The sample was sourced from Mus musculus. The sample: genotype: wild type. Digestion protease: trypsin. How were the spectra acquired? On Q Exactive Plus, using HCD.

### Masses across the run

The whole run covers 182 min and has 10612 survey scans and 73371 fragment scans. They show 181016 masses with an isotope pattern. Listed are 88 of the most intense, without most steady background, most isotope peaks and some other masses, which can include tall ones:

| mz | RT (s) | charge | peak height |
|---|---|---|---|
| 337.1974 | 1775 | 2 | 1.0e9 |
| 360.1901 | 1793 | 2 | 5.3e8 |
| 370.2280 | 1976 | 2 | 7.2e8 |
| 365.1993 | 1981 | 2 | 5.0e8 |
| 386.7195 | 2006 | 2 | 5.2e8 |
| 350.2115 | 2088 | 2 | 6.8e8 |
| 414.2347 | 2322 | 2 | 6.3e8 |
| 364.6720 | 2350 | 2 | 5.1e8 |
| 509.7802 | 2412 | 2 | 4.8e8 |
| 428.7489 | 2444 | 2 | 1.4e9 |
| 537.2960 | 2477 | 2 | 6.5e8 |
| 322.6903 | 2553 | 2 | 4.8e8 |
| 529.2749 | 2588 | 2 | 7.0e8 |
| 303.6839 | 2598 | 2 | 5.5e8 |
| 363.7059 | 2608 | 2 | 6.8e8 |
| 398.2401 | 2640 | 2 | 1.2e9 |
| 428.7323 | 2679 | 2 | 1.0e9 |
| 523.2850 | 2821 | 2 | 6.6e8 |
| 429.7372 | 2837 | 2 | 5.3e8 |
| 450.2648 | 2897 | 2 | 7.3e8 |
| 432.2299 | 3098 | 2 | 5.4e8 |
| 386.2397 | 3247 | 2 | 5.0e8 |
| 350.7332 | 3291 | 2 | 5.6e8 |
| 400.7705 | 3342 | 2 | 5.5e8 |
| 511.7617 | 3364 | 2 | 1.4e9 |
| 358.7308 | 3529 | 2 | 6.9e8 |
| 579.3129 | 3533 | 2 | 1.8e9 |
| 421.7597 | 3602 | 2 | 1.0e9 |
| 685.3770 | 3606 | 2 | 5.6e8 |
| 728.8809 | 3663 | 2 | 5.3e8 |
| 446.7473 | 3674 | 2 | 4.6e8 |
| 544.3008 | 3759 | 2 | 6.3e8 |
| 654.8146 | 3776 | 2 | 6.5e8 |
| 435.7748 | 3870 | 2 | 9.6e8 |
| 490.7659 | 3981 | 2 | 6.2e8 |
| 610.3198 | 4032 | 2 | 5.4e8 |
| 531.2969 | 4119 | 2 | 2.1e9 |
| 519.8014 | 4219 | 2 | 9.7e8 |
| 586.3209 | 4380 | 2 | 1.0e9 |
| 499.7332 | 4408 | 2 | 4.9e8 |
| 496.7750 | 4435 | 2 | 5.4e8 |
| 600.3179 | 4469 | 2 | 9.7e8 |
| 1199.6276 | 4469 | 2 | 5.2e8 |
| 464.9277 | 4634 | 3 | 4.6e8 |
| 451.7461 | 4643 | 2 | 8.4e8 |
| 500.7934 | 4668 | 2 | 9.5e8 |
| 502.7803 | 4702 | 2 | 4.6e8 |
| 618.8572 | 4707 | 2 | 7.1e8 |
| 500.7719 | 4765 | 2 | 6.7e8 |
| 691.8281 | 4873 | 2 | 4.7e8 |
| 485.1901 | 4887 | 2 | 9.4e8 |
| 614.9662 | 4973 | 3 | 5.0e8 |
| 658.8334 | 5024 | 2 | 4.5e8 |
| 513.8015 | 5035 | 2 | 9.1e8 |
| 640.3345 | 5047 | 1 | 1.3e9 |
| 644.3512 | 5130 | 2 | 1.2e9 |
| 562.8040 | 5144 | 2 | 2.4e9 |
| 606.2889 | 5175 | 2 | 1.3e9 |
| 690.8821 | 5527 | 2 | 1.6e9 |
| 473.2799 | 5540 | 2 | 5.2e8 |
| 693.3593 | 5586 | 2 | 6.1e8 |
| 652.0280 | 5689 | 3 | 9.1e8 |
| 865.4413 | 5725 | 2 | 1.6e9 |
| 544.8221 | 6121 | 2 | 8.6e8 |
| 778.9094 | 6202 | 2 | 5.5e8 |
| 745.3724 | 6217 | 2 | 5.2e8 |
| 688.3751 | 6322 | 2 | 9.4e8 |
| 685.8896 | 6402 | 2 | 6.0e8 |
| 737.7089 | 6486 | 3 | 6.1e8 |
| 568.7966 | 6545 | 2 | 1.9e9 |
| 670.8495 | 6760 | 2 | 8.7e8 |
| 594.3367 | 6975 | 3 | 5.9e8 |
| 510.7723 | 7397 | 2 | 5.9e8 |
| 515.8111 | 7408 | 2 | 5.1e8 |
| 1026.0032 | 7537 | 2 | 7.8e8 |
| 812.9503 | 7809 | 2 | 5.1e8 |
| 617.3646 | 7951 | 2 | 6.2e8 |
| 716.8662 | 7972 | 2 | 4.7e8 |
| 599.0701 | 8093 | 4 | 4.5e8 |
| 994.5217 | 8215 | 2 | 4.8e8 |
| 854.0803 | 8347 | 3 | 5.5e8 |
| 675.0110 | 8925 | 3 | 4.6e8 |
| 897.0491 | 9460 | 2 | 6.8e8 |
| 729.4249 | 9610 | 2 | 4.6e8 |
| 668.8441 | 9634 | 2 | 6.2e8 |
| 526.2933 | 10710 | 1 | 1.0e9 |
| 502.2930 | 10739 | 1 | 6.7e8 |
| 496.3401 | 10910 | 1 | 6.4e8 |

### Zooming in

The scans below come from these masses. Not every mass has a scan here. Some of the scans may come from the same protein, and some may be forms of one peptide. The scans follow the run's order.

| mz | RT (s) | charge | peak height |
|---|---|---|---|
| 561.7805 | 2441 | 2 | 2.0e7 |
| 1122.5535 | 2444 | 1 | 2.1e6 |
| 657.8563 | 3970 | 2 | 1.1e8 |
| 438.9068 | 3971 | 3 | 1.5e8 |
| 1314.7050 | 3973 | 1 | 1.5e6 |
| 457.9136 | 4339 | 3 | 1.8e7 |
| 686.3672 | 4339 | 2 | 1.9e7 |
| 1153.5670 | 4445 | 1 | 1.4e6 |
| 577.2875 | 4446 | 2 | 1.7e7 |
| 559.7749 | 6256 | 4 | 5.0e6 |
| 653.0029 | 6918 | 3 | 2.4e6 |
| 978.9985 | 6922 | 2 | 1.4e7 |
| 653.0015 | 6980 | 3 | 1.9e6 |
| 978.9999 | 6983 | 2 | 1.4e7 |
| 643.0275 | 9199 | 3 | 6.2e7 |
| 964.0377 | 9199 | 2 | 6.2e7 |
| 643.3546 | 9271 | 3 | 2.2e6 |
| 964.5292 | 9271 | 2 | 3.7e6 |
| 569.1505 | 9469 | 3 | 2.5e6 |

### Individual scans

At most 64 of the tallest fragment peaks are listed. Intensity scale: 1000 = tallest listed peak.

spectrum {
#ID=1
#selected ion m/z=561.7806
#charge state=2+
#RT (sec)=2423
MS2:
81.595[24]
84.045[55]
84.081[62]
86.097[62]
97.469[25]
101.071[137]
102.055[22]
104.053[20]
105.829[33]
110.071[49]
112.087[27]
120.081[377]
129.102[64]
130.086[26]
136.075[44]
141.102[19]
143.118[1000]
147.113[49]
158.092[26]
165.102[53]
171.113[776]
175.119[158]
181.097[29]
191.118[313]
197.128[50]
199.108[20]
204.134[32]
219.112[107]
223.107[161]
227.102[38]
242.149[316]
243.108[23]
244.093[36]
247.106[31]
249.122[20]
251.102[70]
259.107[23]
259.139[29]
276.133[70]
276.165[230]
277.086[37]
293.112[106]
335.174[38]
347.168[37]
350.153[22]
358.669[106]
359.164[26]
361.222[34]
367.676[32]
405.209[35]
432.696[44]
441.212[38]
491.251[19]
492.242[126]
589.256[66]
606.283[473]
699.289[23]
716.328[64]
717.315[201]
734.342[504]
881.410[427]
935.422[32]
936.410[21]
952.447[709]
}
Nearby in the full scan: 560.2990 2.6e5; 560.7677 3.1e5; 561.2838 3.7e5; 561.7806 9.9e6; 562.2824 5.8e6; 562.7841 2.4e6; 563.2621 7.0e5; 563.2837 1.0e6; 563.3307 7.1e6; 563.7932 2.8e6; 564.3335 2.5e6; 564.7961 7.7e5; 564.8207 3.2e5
Proposed peptide: AVAFQNSQ[Deamidated]TR, 99%
Source protein: Cytochrome b-c1 complex subunit 2, mitochondrial (Uqcrc2, Q9DB77)
Marked peaks: y1 at 175.119, y2 at 276.165, y3 at 405.209, y4 at 492.242, y5 at 606.283, y6 at 734.342, y6++ at 367.676, y7 at 881.410, y7++ at 441.212, y8 at 952.447, b2 at 171.113, b3 at 242.149, y1-NH3 at 158.092, y2-NH3 at 259.139, y5-NH3 at 589.256, y6-H2O at 716.328, y6-NH3 at 717.315, y6-H2O++ at 358.669, y6-NH3++ at 359.164, y7-NH3++ at 432.696, y8-NH3 at 935.422, a2 at 143.118, internal-AF-CO at 191.118, internal-AF at 219.112, internal-QN at 243.108, internal-FQ at 276.133, internal-AFQ at 347.168, imm Q-NH3 at 84.045, imm Q at 101.071, imm R-NH3 at 112.087, imm F at 120.081

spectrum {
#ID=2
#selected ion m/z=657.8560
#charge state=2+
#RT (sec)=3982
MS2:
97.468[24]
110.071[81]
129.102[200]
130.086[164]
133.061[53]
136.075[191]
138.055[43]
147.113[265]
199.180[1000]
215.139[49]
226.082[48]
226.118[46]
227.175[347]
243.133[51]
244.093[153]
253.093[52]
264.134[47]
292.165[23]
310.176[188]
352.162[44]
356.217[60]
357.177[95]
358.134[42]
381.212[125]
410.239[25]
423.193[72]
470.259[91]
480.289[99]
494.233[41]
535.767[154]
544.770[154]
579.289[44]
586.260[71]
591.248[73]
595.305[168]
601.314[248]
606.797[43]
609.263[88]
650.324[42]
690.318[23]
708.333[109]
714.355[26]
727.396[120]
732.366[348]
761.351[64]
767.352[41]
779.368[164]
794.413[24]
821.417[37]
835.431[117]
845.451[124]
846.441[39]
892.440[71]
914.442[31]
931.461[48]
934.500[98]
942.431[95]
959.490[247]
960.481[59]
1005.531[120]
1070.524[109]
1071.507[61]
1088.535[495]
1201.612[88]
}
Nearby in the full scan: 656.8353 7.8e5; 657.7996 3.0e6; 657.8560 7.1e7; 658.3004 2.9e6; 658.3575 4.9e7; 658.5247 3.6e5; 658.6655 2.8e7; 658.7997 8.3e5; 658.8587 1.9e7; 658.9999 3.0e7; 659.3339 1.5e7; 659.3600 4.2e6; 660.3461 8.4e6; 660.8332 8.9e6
Proposed peptide: IIENLHDVAYK, 99%
Source protein: Cytochrome b-c1 complex subunit 2, mitochondrial (Uqcrc2, Q9DB77)
Marked peaks: y1 at 147.113, y2 at 310.176, y3 at 381.212, y5 at 595.305, y6 at 732.366, y7 at 845.451, y8 at 959.490, y9 at 1088.535, y9++ at 544.770, y10 at 1201.612, y10++ at 601.314, b2 at 227.175, b3 at 356.217, b4 at 470.259, b7 at 835.431, b8 at 934.500, b9 at 1005.531, y1-H2O at 129.102, y1-NH3 at 130.086, y2-H2O at 292.165, y6-H2O at 714.355, y9-H2O at 1070.524, y9-NH3 at 1071.507, y9-H2O++ at 535.767, a2 at 199.180, internal-IE-CO at 215.139, internal-EN-H2O at 226.082, internal-IE at 243.133, internal-EN at 244.093, internal-HD at 253.093, internal-HDV at 352.162, internal-IEN at 357.177, internal-ENLH at 494.233, imm H at 110.071, imm Y at 136.075

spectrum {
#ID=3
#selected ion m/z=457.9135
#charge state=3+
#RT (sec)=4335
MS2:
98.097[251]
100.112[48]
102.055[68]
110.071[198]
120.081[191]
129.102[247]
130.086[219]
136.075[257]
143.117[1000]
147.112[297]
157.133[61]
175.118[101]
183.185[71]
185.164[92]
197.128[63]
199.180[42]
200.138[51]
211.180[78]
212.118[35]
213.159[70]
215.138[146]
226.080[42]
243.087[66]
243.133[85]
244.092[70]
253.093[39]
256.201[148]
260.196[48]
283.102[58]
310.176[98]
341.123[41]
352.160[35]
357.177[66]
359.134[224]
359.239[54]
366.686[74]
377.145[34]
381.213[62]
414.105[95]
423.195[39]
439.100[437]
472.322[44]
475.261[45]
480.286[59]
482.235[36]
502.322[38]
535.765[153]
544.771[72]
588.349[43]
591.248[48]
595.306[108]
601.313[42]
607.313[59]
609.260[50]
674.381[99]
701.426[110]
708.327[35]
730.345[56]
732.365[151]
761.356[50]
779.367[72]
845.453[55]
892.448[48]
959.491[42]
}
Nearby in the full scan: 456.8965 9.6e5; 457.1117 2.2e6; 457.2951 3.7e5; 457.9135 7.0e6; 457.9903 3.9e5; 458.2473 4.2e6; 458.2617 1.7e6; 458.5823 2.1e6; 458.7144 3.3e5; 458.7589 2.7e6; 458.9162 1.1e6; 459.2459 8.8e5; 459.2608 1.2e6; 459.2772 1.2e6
Relative to scan 2, the neutral mass is about 57.02 Da heavier. Recurring here: that scan's y2, y3, y5, y6, y7, y8, y9++ and y10++. Shifted by that mass: that scan's b7 to 892.448.
Proposed peptide: [Carbamidomethyl]-IIENLHDVAYK, 90%
Source protein: Cytochrome b-c1 complex subunit 2, mitochondrial (Uqcrc2, Q9DB77)
Marked peaks: y1 at 147.112, y2 at 310.176, y3 at 381.213, y5 at 595.306, y6 at 732.365, y6++ at 366.686, y7 at 845.453, y8 at 959.491, y9++ at 544.771, y10++ at 601.313, b7 at 892.448, y1-H2O at 129.102, y1-NH3 at 130.086, y9-H2O++ at 535.765, a1 at 143.117, a2 at 256.201, internal-IE-CO at 215.138, internal-EN-H2O at 226.080, internal-IE at 243.133, internal-EN at 244.092, internal-HD at 253.093, internal-HDV at 352.160, internal-IEN at 357.177, internal-HDVA at 423.195, imm E at 102.055, imm H at 110.071, imm Y at 136.075

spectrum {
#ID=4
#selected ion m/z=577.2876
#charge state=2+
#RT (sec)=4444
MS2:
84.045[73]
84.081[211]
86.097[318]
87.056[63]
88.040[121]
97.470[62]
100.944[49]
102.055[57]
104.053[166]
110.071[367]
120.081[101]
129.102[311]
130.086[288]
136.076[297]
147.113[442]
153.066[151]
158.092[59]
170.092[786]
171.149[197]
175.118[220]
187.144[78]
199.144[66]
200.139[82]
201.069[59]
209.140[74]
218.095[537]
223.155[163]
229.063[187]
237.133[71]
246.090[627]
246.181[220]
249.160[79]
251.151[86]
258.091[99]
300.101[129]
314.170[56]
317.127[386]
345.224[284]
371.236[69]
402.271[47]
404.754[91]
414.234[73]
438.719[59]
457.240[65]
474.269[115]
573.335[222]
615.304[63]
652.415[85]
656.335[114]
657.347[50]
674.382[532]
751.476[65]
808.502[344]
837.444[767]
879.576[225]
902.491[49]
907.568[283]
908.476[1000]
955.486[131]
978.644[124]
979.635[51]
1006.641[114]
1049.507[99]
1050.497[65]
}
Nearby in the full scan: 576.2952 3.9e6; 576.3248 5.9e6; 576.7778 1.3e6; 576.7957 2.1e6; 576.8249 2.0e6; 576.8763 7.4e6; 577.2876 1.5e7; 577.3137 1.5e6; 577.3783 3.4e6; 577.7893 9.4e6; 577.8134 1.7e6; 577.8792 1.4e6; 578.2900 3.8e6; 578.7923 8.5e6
Proposed peptide: NMAYTVEGIR, 99%
Source protein: Cytochrome b-c1 complex subunit 2, mitochondrial (Uqcrc2, Q9DB77)
Marked peaks: y1 at 175.118, y3 at 345.224, y4 at 474.269, y5 at 573.335, y6 at 674.382, y7 at 837.444, y8 at 908.476, b2 at 246.090, b3 at 317.127, y1-NH3 at 158.092, y4-NH3 at 457.240, b2-NH3 at 229.063, b3-NH3 at 300.101, a1 at 87.056, a2 at 218.095, imm E-H2O at 84.045, imm L/I at 86.097, imm E at 102.055, imm M at 104.053, imm Y at 136.076

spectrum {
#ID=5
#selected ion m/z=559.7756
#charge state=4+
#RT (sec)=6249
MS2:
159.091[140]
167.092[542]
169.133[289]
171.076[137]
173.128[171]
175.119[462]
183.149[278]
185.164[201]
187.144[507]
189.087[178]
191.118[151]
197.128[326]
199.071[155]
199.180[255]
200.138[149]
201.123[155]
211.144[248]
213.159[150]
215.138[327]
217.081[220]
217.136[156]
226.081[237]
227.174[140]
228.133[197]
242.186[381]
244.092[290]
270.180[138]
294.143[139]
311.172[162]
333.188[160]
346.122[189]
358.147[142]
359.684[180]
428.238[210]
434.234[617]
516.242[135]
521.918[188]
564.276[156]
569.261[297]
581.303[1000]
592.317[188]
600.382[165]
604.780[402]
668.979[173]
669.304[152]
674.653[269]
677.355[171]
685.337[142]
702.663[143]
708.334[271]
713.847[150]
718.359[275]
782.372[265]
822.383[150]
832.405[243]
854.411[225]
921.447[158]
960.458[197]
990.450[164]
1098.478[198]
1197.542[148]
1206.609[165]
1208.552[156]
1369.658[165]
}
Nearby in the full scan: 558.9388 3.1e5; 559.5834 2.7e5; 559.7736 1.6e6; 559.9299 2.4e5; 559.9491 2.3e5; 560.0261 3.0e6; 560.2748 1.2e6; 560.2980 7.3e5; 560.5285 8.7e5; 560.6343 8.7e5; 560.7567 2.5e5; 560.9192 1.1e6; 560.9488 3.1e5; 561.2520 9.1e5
Proposed peptide: ITSEELH[Carbamidomethyl]YFVQNHFTSAR, 85%
Source protein: Cytochrome b-c1 complex subunit 2, mitochondrial (Uqcrc2, Q9DB77)
Marked peaks: y1 at 175.119, y3 at 333.188, y4 at 434.234, y5 at 581.303, y6 at 718.359, y6++ at 359.684, y7 at 832.405, y8 at 960.458, y10 at 1206.609, y11 at 1369.658, y11++ at 685.337, y12++ at 782.372, y12+++ at 521.918, y16+++ at 674.653, y17+++ at 708.334, b2 at 215.138, y5-NH3 at 564.276, b2-H2O at 197.128, a2 at 187.144, internal-SEE at 346.122

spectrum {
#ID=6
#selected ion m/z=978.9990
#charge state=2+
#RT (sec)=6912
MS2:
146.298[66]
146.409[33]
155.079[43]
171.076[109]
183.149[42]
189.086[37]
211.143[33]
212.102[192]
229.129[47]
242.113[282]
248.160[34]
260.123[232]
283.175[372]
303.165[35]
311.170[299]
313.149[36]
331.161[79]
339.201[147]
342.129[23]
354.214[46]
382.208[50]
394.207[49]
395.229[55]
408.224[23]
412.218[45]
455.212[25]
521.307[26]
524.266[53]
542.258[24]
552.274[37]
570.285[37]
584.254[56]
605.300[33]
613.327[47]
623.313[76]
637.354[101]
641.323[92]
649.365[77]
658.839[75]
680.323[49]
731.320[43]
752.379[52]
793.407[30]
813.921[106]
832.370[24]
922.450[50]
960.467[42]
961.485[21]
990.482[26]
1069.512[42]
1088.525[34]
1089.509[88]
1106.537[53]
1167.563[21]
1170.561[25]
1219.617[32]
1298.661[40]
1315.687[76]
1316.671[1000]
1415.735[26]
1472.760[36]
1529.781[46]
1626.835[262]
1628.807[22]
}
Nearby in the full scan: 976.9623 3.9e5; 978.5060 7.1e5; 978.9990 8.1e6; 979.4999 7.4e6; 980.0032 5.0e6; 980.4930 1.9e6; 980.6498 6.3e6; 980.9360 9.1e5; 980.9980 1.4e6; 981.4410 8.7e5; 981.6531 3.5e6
Proposed peptide: TSAAPGGVPLQPQ[Deamidated]DLEFTK, 85%; TSAAPGGVPLQ[Deamidated]PQDLEFTK, 10%
Source protein: Cytochrome b-c1 complex subunit 2, mitochondrial (Uqcrc2, Q9DB77)
Marked peaks (top candidate): y2 at 248.160, y3 at 395.229, y4 at 524.266, y5 at 637.354, y6 at 752.379, y9 at 1106.537, y10 at 1219.617, y11 at 1316.671, y11++ at 658.839, y12 at 1415.735, y13 at 1472.760, y14 at 1529.781, y15 at 1626.835, y15++ at 813.921, b2 at 189.086, b3 at 260.123, b4 at 331.161, b7 at 542.258, b8 at 641.323, y8-H2O at 960.467, y9-H2O at 1088.525, y9-NH3 at 1089.509, y11-H2O at 1298.661, b2-H2O at 171.076, b3-H2O at 242.113, b4-H2O at 313.149, b8-H2O at 623.313, a4 at 303.165, a8 at 613.327, internal-PL-CO at 183.149, internal-PL at 211.143, internal-PGG at 212.102, internal-PGGV at 311.170, internal-PLQ at 339.201, internal-PQ[Deamidated]D at 342.129, internal-PGGVP at 408.224, internal-PQ[Deamidated]DL at 455.212, internal-PGGVPL at 521.307, internal-PQ[Deamidated]DLE at 584.254, internal-PLQPQ[Deamidated]D at 680.323, internal-PQ[Deamidated]DLEF at 731.320

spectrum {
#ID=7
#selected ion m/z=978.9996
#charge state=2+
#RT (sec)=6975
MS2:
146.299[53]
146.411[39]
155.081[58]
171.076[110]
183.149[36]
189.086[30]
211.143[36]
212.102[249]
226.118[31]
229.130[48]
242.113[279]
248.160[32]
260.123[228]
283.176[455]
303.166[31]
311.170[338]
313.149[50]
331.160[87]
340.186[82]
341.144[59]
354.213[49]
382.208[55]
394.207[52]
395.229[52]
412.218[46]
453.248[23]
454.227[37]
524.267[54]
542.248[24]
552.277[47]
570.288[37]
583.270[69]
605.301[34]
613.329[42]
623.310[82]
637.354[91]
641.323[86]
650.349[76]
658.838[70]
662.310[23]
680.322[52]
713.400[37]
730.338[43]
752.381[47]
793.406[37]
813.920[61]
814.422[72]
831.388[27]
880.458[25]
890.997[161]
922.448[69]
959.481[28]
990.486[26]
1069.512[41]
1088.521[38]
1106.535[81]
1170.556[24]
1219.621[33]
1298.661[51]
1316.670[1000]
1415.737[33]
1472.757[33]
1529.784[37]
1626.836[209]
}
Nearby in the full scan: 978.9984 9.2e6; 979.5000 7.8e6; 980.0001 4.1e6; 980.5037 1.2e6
The same precursor as scan 6. A modification may sit on another residue here, which would move the fragments between the two sites. Shared peaks include scan 6's y10, y11, y11++, y12, y13, y14, y15 and y15++.
Proposed peptide: TSAAPGGVPLQ[Deamidated]PQDLEFTK, 95%; TSAAPGGVPLQPQ[Deamidated]DLEFTK, 5%
Source protein: Cytochrome b-c1 complex subunit 2, mitochondrial (Uqcrc2, Q9DB77)
Marked peaks (top candidate): y2 at 248.160, y3 at 395.229, y4 at 524.267, y5 at 637.354, y6 at 752.381, y9 at 1106.535, y10 at 1219.621, y11 at 1316.670, y11++ at 658.838, y12 at 1415.737, y13 at 1472.757, y14 at 1529.784, y15 at 1626.836, y15++ at 813.920, b2 at 189.086, b3 at 260.123, b4 at 331.160, b8 at 641.323, y8-H2O at 959.481, y9-H2O at 1088.521, y11-H2O at 1298.661, b2-H2O at 171.076, b3-H2O at 242.113, b4-H2O at 313.149, b8-H2O at 623.310, a4 at 303.166, a8 at 613.329, internal-PG at 155.081, internal-PL-CO at 183.149, internal-PL at 211.143, internal-PGG at 212.102, internal-PQ at 226.118, internal-PGGV at 311.170, internal-PLQ[Deamidated] at 340.186, internal-PQD at 341.144, internal-PQDL at 454.227, internal-PQDLE at 583.270, internal-PLQ[Deamidated]PQD at 680.322, internal-PQDLEF at 730.338, y15++ 13C at 814.422

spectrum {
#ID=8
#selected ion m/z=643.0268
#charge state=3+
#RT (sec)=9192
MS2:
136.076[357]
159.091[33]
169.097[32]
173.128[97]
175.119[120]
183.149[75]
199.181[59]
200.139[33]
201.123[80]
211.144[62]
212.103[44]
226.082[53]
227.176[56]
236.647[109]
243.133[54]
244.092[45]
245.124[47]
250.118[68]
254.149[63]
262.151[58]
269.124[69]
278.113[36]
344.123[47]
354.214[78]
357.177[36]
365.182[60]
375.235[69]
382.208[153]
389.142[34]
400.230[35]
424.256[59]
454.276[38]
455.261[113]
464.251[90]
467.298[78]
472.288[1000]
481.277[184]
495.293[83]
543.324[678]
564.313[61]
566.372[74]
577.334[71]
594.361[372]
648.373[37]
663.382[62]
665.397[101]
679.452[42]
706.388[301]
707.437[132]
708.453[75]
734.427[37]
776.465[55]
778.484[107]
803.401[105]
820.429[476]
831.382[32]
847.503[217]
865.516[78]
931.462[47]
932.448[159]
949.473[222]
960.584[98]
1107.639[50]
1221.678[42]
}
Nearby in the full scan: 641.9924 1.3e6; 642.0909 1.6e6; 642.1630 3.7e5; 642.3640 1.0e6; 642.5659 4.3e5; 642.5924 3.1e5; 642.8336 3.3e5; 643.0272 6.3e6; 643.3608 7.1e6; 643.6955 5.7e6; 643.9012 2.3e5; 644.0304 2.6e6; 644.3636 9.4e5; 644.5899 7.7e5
Proposed peptide: LPNGLVIASLENYAPLSR, 99%
Source protein: Cytochrome b-c1 complex subunit 2, mitochondrial (Uqcrc2, Q9DB77)
Marked peaks: y1 at 175.119, y2 at 262.151, y3 at 375.235, y4 at 472.288, y4++ at 236.647, y5 at 543.324, y6 at 706.388, y7 at 820.429, y8 at 949.473, b2 at 211.144, b4 at 382.208, b5 at 495.293, b6 at 594.361, b7 at 707.437, b8 at 778.484, b9 at 865.516, b11 at 1107.639, b12 at 1221.678, y2-NH3 at 245.124, y4-H2O at 454.276, y4-NH3 at 455.261, y7-NH3 at 803.401, y8-H2O at 931.462, y8-NH3 at 932.448, b4-NH3 at 365.182, b6-NH3 at 577.334, b9-H2O at 847.503, b10-H2O at 960.584, a2 at 183.149, a4 at 354.214, a5 at 467.298, a7 at 679.452, internal-AP at 169.097, internal-SL-CO at 173.128, internal-SL at 201.123, internal-PN at 212.103, internal-EN-H2O at 226.082, internal-LE at 243.133, internal-EN at 244.092, internal-NY-CO at 250.118, internal-PNG at 269.124, internal-NY at 278.113, internal-LEN at 357.177, internal-PNGLV at 481.277, imm Y at 136.076

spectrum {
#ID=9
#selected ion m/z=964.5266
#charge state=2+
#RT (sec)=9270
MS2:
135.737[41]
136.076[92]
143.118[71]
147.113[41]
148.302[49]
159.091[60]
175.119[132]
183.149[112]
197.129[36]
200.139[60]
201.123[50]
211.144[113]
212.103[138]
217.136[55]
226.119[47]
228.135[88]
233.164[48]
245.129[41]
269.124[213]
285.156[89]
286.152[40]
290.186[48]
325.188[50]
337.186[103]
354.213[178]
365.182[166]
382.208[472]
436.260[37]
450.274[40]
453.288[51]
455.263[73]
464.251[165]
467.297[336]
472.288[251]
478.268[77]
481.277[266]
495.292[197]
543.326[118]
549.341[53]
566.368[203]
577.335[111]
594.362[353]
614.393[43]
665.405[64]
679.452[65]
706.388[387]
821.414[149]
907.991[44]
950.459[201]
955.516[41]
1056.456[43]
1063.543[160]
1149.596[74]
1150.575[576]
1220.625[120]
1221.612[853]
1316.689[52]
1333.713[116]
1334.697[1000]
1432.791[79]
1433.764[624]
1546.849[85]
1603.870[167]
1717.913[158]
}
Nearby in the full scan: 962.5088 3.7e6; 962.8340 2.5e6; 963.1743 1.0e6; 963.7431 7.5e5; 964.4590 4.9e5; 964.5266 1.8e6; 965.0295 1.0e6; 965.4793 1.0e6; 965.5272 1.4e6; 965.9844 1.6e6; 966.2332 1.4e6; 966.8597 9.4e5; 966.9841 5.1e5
Relative to scan 8, this peptide measures about 0.98 Da heavier. Shared peaks include scan 8's b2, b4, b5, b6, y1, y4, y5 and y6. Moved by the same mass: scan 8's y7 to 821.414, y8 to 950.459.
Proposed peptide: LPNGLVIASLEN[Deamidated]YAPLSR, 99%
Source protein: Cytochrome b-c1 complex subunit 2, mitochondrial (Uqcrc2, Q9DB77)
Marked peaks: y1 at 175.119, y4 at 472.288, y5 at 543.326, y6 at 706.388, y7 at 821.414, y8 at 950.459, y9 at 1063.543, y10 at 1150.575, y11 at 1221.612, y12 at 1334.697, y13 at 1433.764, y14 at 1546.849, y15 at 1603.870, y16 at 1717.913, y17++ at 907.991, b2 at 211.144, b3 at 325.188, b4 at 382.208, b5 at 495.292, b6 at 594.362, y4-NH3 at 455.263, y12-H2O at 1316.689, b4-NH3 at 365.182, b5-NH3 at 478.268, b6-NH3 at 577.335, a2 at 183.149, a4 at 354.213, a5 at 467.297, a6 at 566.368, precursor-H2O++ at 955.516, internal-SL at 201.123, internal-PN at 212.103, internal-PNG at 269.124, internal-NGL at 285.156, internal-PNGLV at 481.277, imm Y at 136.076

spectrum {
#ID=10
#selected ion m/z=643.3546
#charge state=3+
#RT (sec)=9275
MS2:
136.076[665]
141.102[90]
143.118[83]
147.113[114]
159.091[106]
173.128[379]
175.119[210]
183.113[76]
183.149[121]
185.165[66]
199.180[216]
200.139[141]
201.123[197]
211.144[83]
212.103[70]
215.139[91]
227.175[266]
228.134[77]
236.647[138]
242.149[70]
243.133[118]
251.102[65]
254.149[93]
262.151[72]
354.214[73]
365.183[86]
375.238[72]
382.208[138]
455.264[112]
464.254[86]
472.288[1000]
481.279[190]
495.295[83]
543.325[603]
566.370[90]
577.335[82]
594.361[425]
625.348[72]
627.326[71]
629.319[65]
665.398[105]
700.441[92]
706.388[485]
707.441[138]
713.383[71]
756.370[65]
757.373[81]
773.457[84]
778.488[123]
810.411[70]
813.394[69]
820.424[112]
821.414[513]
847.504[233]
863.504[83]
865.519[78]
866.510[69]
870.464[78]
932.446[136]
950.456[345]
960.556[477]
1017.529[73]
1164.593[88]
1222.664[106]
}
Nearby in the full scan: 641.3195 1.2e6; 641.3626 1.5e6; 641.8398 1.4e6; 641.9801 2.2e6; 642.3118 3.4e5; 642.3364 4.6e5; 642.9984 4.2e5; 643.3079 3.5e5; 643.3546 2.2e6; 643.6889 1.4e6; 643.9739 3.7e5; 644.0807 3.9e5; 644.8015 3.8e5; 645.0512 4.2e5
The same neutral mass as scan 9, in a different charge state and at about the same time. Recurring here: that scan's b5, b6, y1, y4, y5, y6, y7 and y8.
Proposed peptide: LPNGLVIASLEN[Deamidated]YAPLSR, 99%
Source protein: Cytochrome b-c1 complex subunit 2, mitochondrial (Uqcrc2, Q9DB77)
Marked peaks: y1 at 175.119, y2 at 262.151, y3 at 375.238, y4 at 472.288, y4++ at 236.647, y5 at 543.325, y6 at 706.388, y7 at 821.414, y8 at 950.456, b2 at 211.144, b4 at 382.208, b5 at 495.295, b6 at 594.361, b7 at 707.441, b8 at 778.488, b9 at 865.519, b12 at 1222.664, y4-NH3 at 455.264, y4-NH3++ at 228.134, y8-H2O at 932.446, b4-NH3 at 365.183, b6-NH3 at 577.335, b9-H2O at 847.504, a2 at 183.149, a4 at 354.214, internal-SL-CO at 173.128, internal-SL-H2O at 183.113, internal-SL at 201.123, internal-PN at 212.103, internal-LE-CO at 215.139, internal-LE at 243.133, internal-PNGLV at 481.279, imm Y at 136.076

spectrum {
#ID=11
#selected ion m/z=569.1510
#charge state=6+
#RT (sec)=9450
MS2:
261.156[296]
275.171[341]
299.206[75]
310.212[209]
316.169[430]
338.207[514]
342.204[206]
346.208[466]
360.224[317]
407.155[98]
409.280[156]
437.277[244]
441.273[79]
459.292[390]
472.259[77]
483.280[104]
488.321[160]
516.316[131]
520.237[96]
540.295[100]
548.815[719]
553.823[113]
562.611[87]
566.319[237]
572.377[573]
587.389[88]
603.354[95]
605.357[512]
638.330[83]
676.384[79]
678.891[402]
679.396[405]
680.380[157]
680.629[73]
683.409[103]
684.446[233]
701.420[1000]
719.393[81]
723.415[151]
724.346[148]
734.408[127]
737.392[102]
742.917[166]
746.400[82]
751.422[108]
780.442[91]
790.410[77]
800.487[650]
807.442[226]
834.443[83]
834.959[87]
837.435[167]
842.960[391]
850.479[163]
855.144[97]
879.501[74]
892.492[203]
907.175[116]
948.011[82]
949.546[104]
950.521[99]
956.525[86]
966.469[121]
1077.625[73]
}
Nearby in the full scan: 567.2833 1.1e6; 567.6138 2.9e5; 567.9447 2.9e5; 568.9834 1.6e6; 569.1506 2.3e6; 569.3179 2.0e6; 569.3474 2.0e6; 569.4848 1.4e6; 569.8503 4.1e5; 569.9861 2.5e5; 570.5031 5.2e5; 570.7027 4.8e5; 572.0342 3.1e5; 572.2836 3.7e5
Proposed peptide: [Acetyl]-MALVGLGVSHSVLKQVAEQFLNM[Oxidation]RGGLGLAGAK, 30%
Source protein: Cytochrome b-c1 complex subunit 2, mitochondrial (Uqcrc2, Q9DB77), if the peptide is right
Marked peaks: y3 at 275.171, y4 at 346.208, y5 at 459.292, y6 at 516.316, precursor-NH3^6 at 566.319

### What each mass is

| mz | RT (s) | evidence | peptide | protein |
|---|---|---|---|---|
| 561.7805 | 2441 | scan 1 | AVAFQNSQ[Deamidated]TR | Uqcrc2 |
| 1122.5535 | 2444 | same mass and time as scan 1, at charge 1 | AVAFQNSQ[Deamidated]TR | Uqcrc2 |
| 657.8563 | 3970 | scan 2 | IIENLHDVAYK | Uqcrc2 |
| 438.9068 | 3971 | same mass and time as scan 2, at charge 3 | IIENLHDVAYK | Uqcrc2 |
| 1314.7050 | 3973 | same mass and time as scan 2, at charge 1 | IIENLHDVAYK | Uqcrc2 |
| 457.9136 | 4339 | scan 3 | [Carbamidomethyl]-IIENLHDVAYK | Uqcrc2 |
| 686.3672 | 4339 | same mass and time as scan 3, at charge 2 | [Carbamidomethyl]-IIENLHDVAYK | Uqcrc2 |
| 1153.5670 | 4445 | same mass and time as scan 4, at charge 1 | NMAYTVEGIR | Uqcrc2 |
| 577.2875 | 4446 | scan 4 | NMAYTVEGIR | Uqcrc2 |
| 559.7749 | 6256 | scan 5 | ITSEELH[Carbamidomethyl]YFVQNHFTSAR | Uqcrc2 |
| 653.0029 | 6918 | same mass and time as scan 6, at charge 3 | TSAAPGGVPLQPQ[Deamidated]DLEFTK (site uncertain) | Uqcrc2 |
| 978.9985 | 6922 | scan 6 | TSAAPGGVPLQPQ[Deamidated]DLEFTK (site uncertain) | Uqcrc2 |
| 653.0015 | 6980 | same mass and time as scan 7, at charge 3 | TSAAPGGVPLQ[Deamidated]PQDLEFTK (site uncertain) | Uqcrc2 |
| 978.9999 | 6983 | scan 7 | TSAAPGGVPLQ[Deamidated]PQDLEFTK (site uncertain) | Uqcrc2 |
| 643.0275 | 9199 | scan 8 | LPNGLVIASLENYAPLSR | Uqcrc2 |
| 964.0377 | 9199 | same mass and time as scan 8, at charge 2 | LPNGLVIASLENYAPLSR | Uqcrc2 |
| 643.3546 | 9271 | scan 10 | LPNGLVIASLEN[Deamidated]YAPLSR | Uqcrc2 |
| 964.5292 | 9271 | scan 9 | LPNGLVIASLEN[Deamidated]YAPLSR | Uqcrc2 |
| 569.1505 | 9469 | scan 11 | [Acetyl]-MALVGLGVSHSVLKQVAEQFLNM[Oxidation]RGGLGLAGAK (only a guess) | Uqcrc2, if the peptide is right |

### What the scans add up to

- Scans 1, 2, 3, 4, 5, 6, 7, 8, 9 and 10: 6 peptides of Cytochrome b-c1 complex subunit 2, mitochondrial (Uqcrc2, Q9DB77). These scans cover residues 24-60, 118-127, 163-183 and 200-217 of its 453 residues. Scan 11 may belong here too.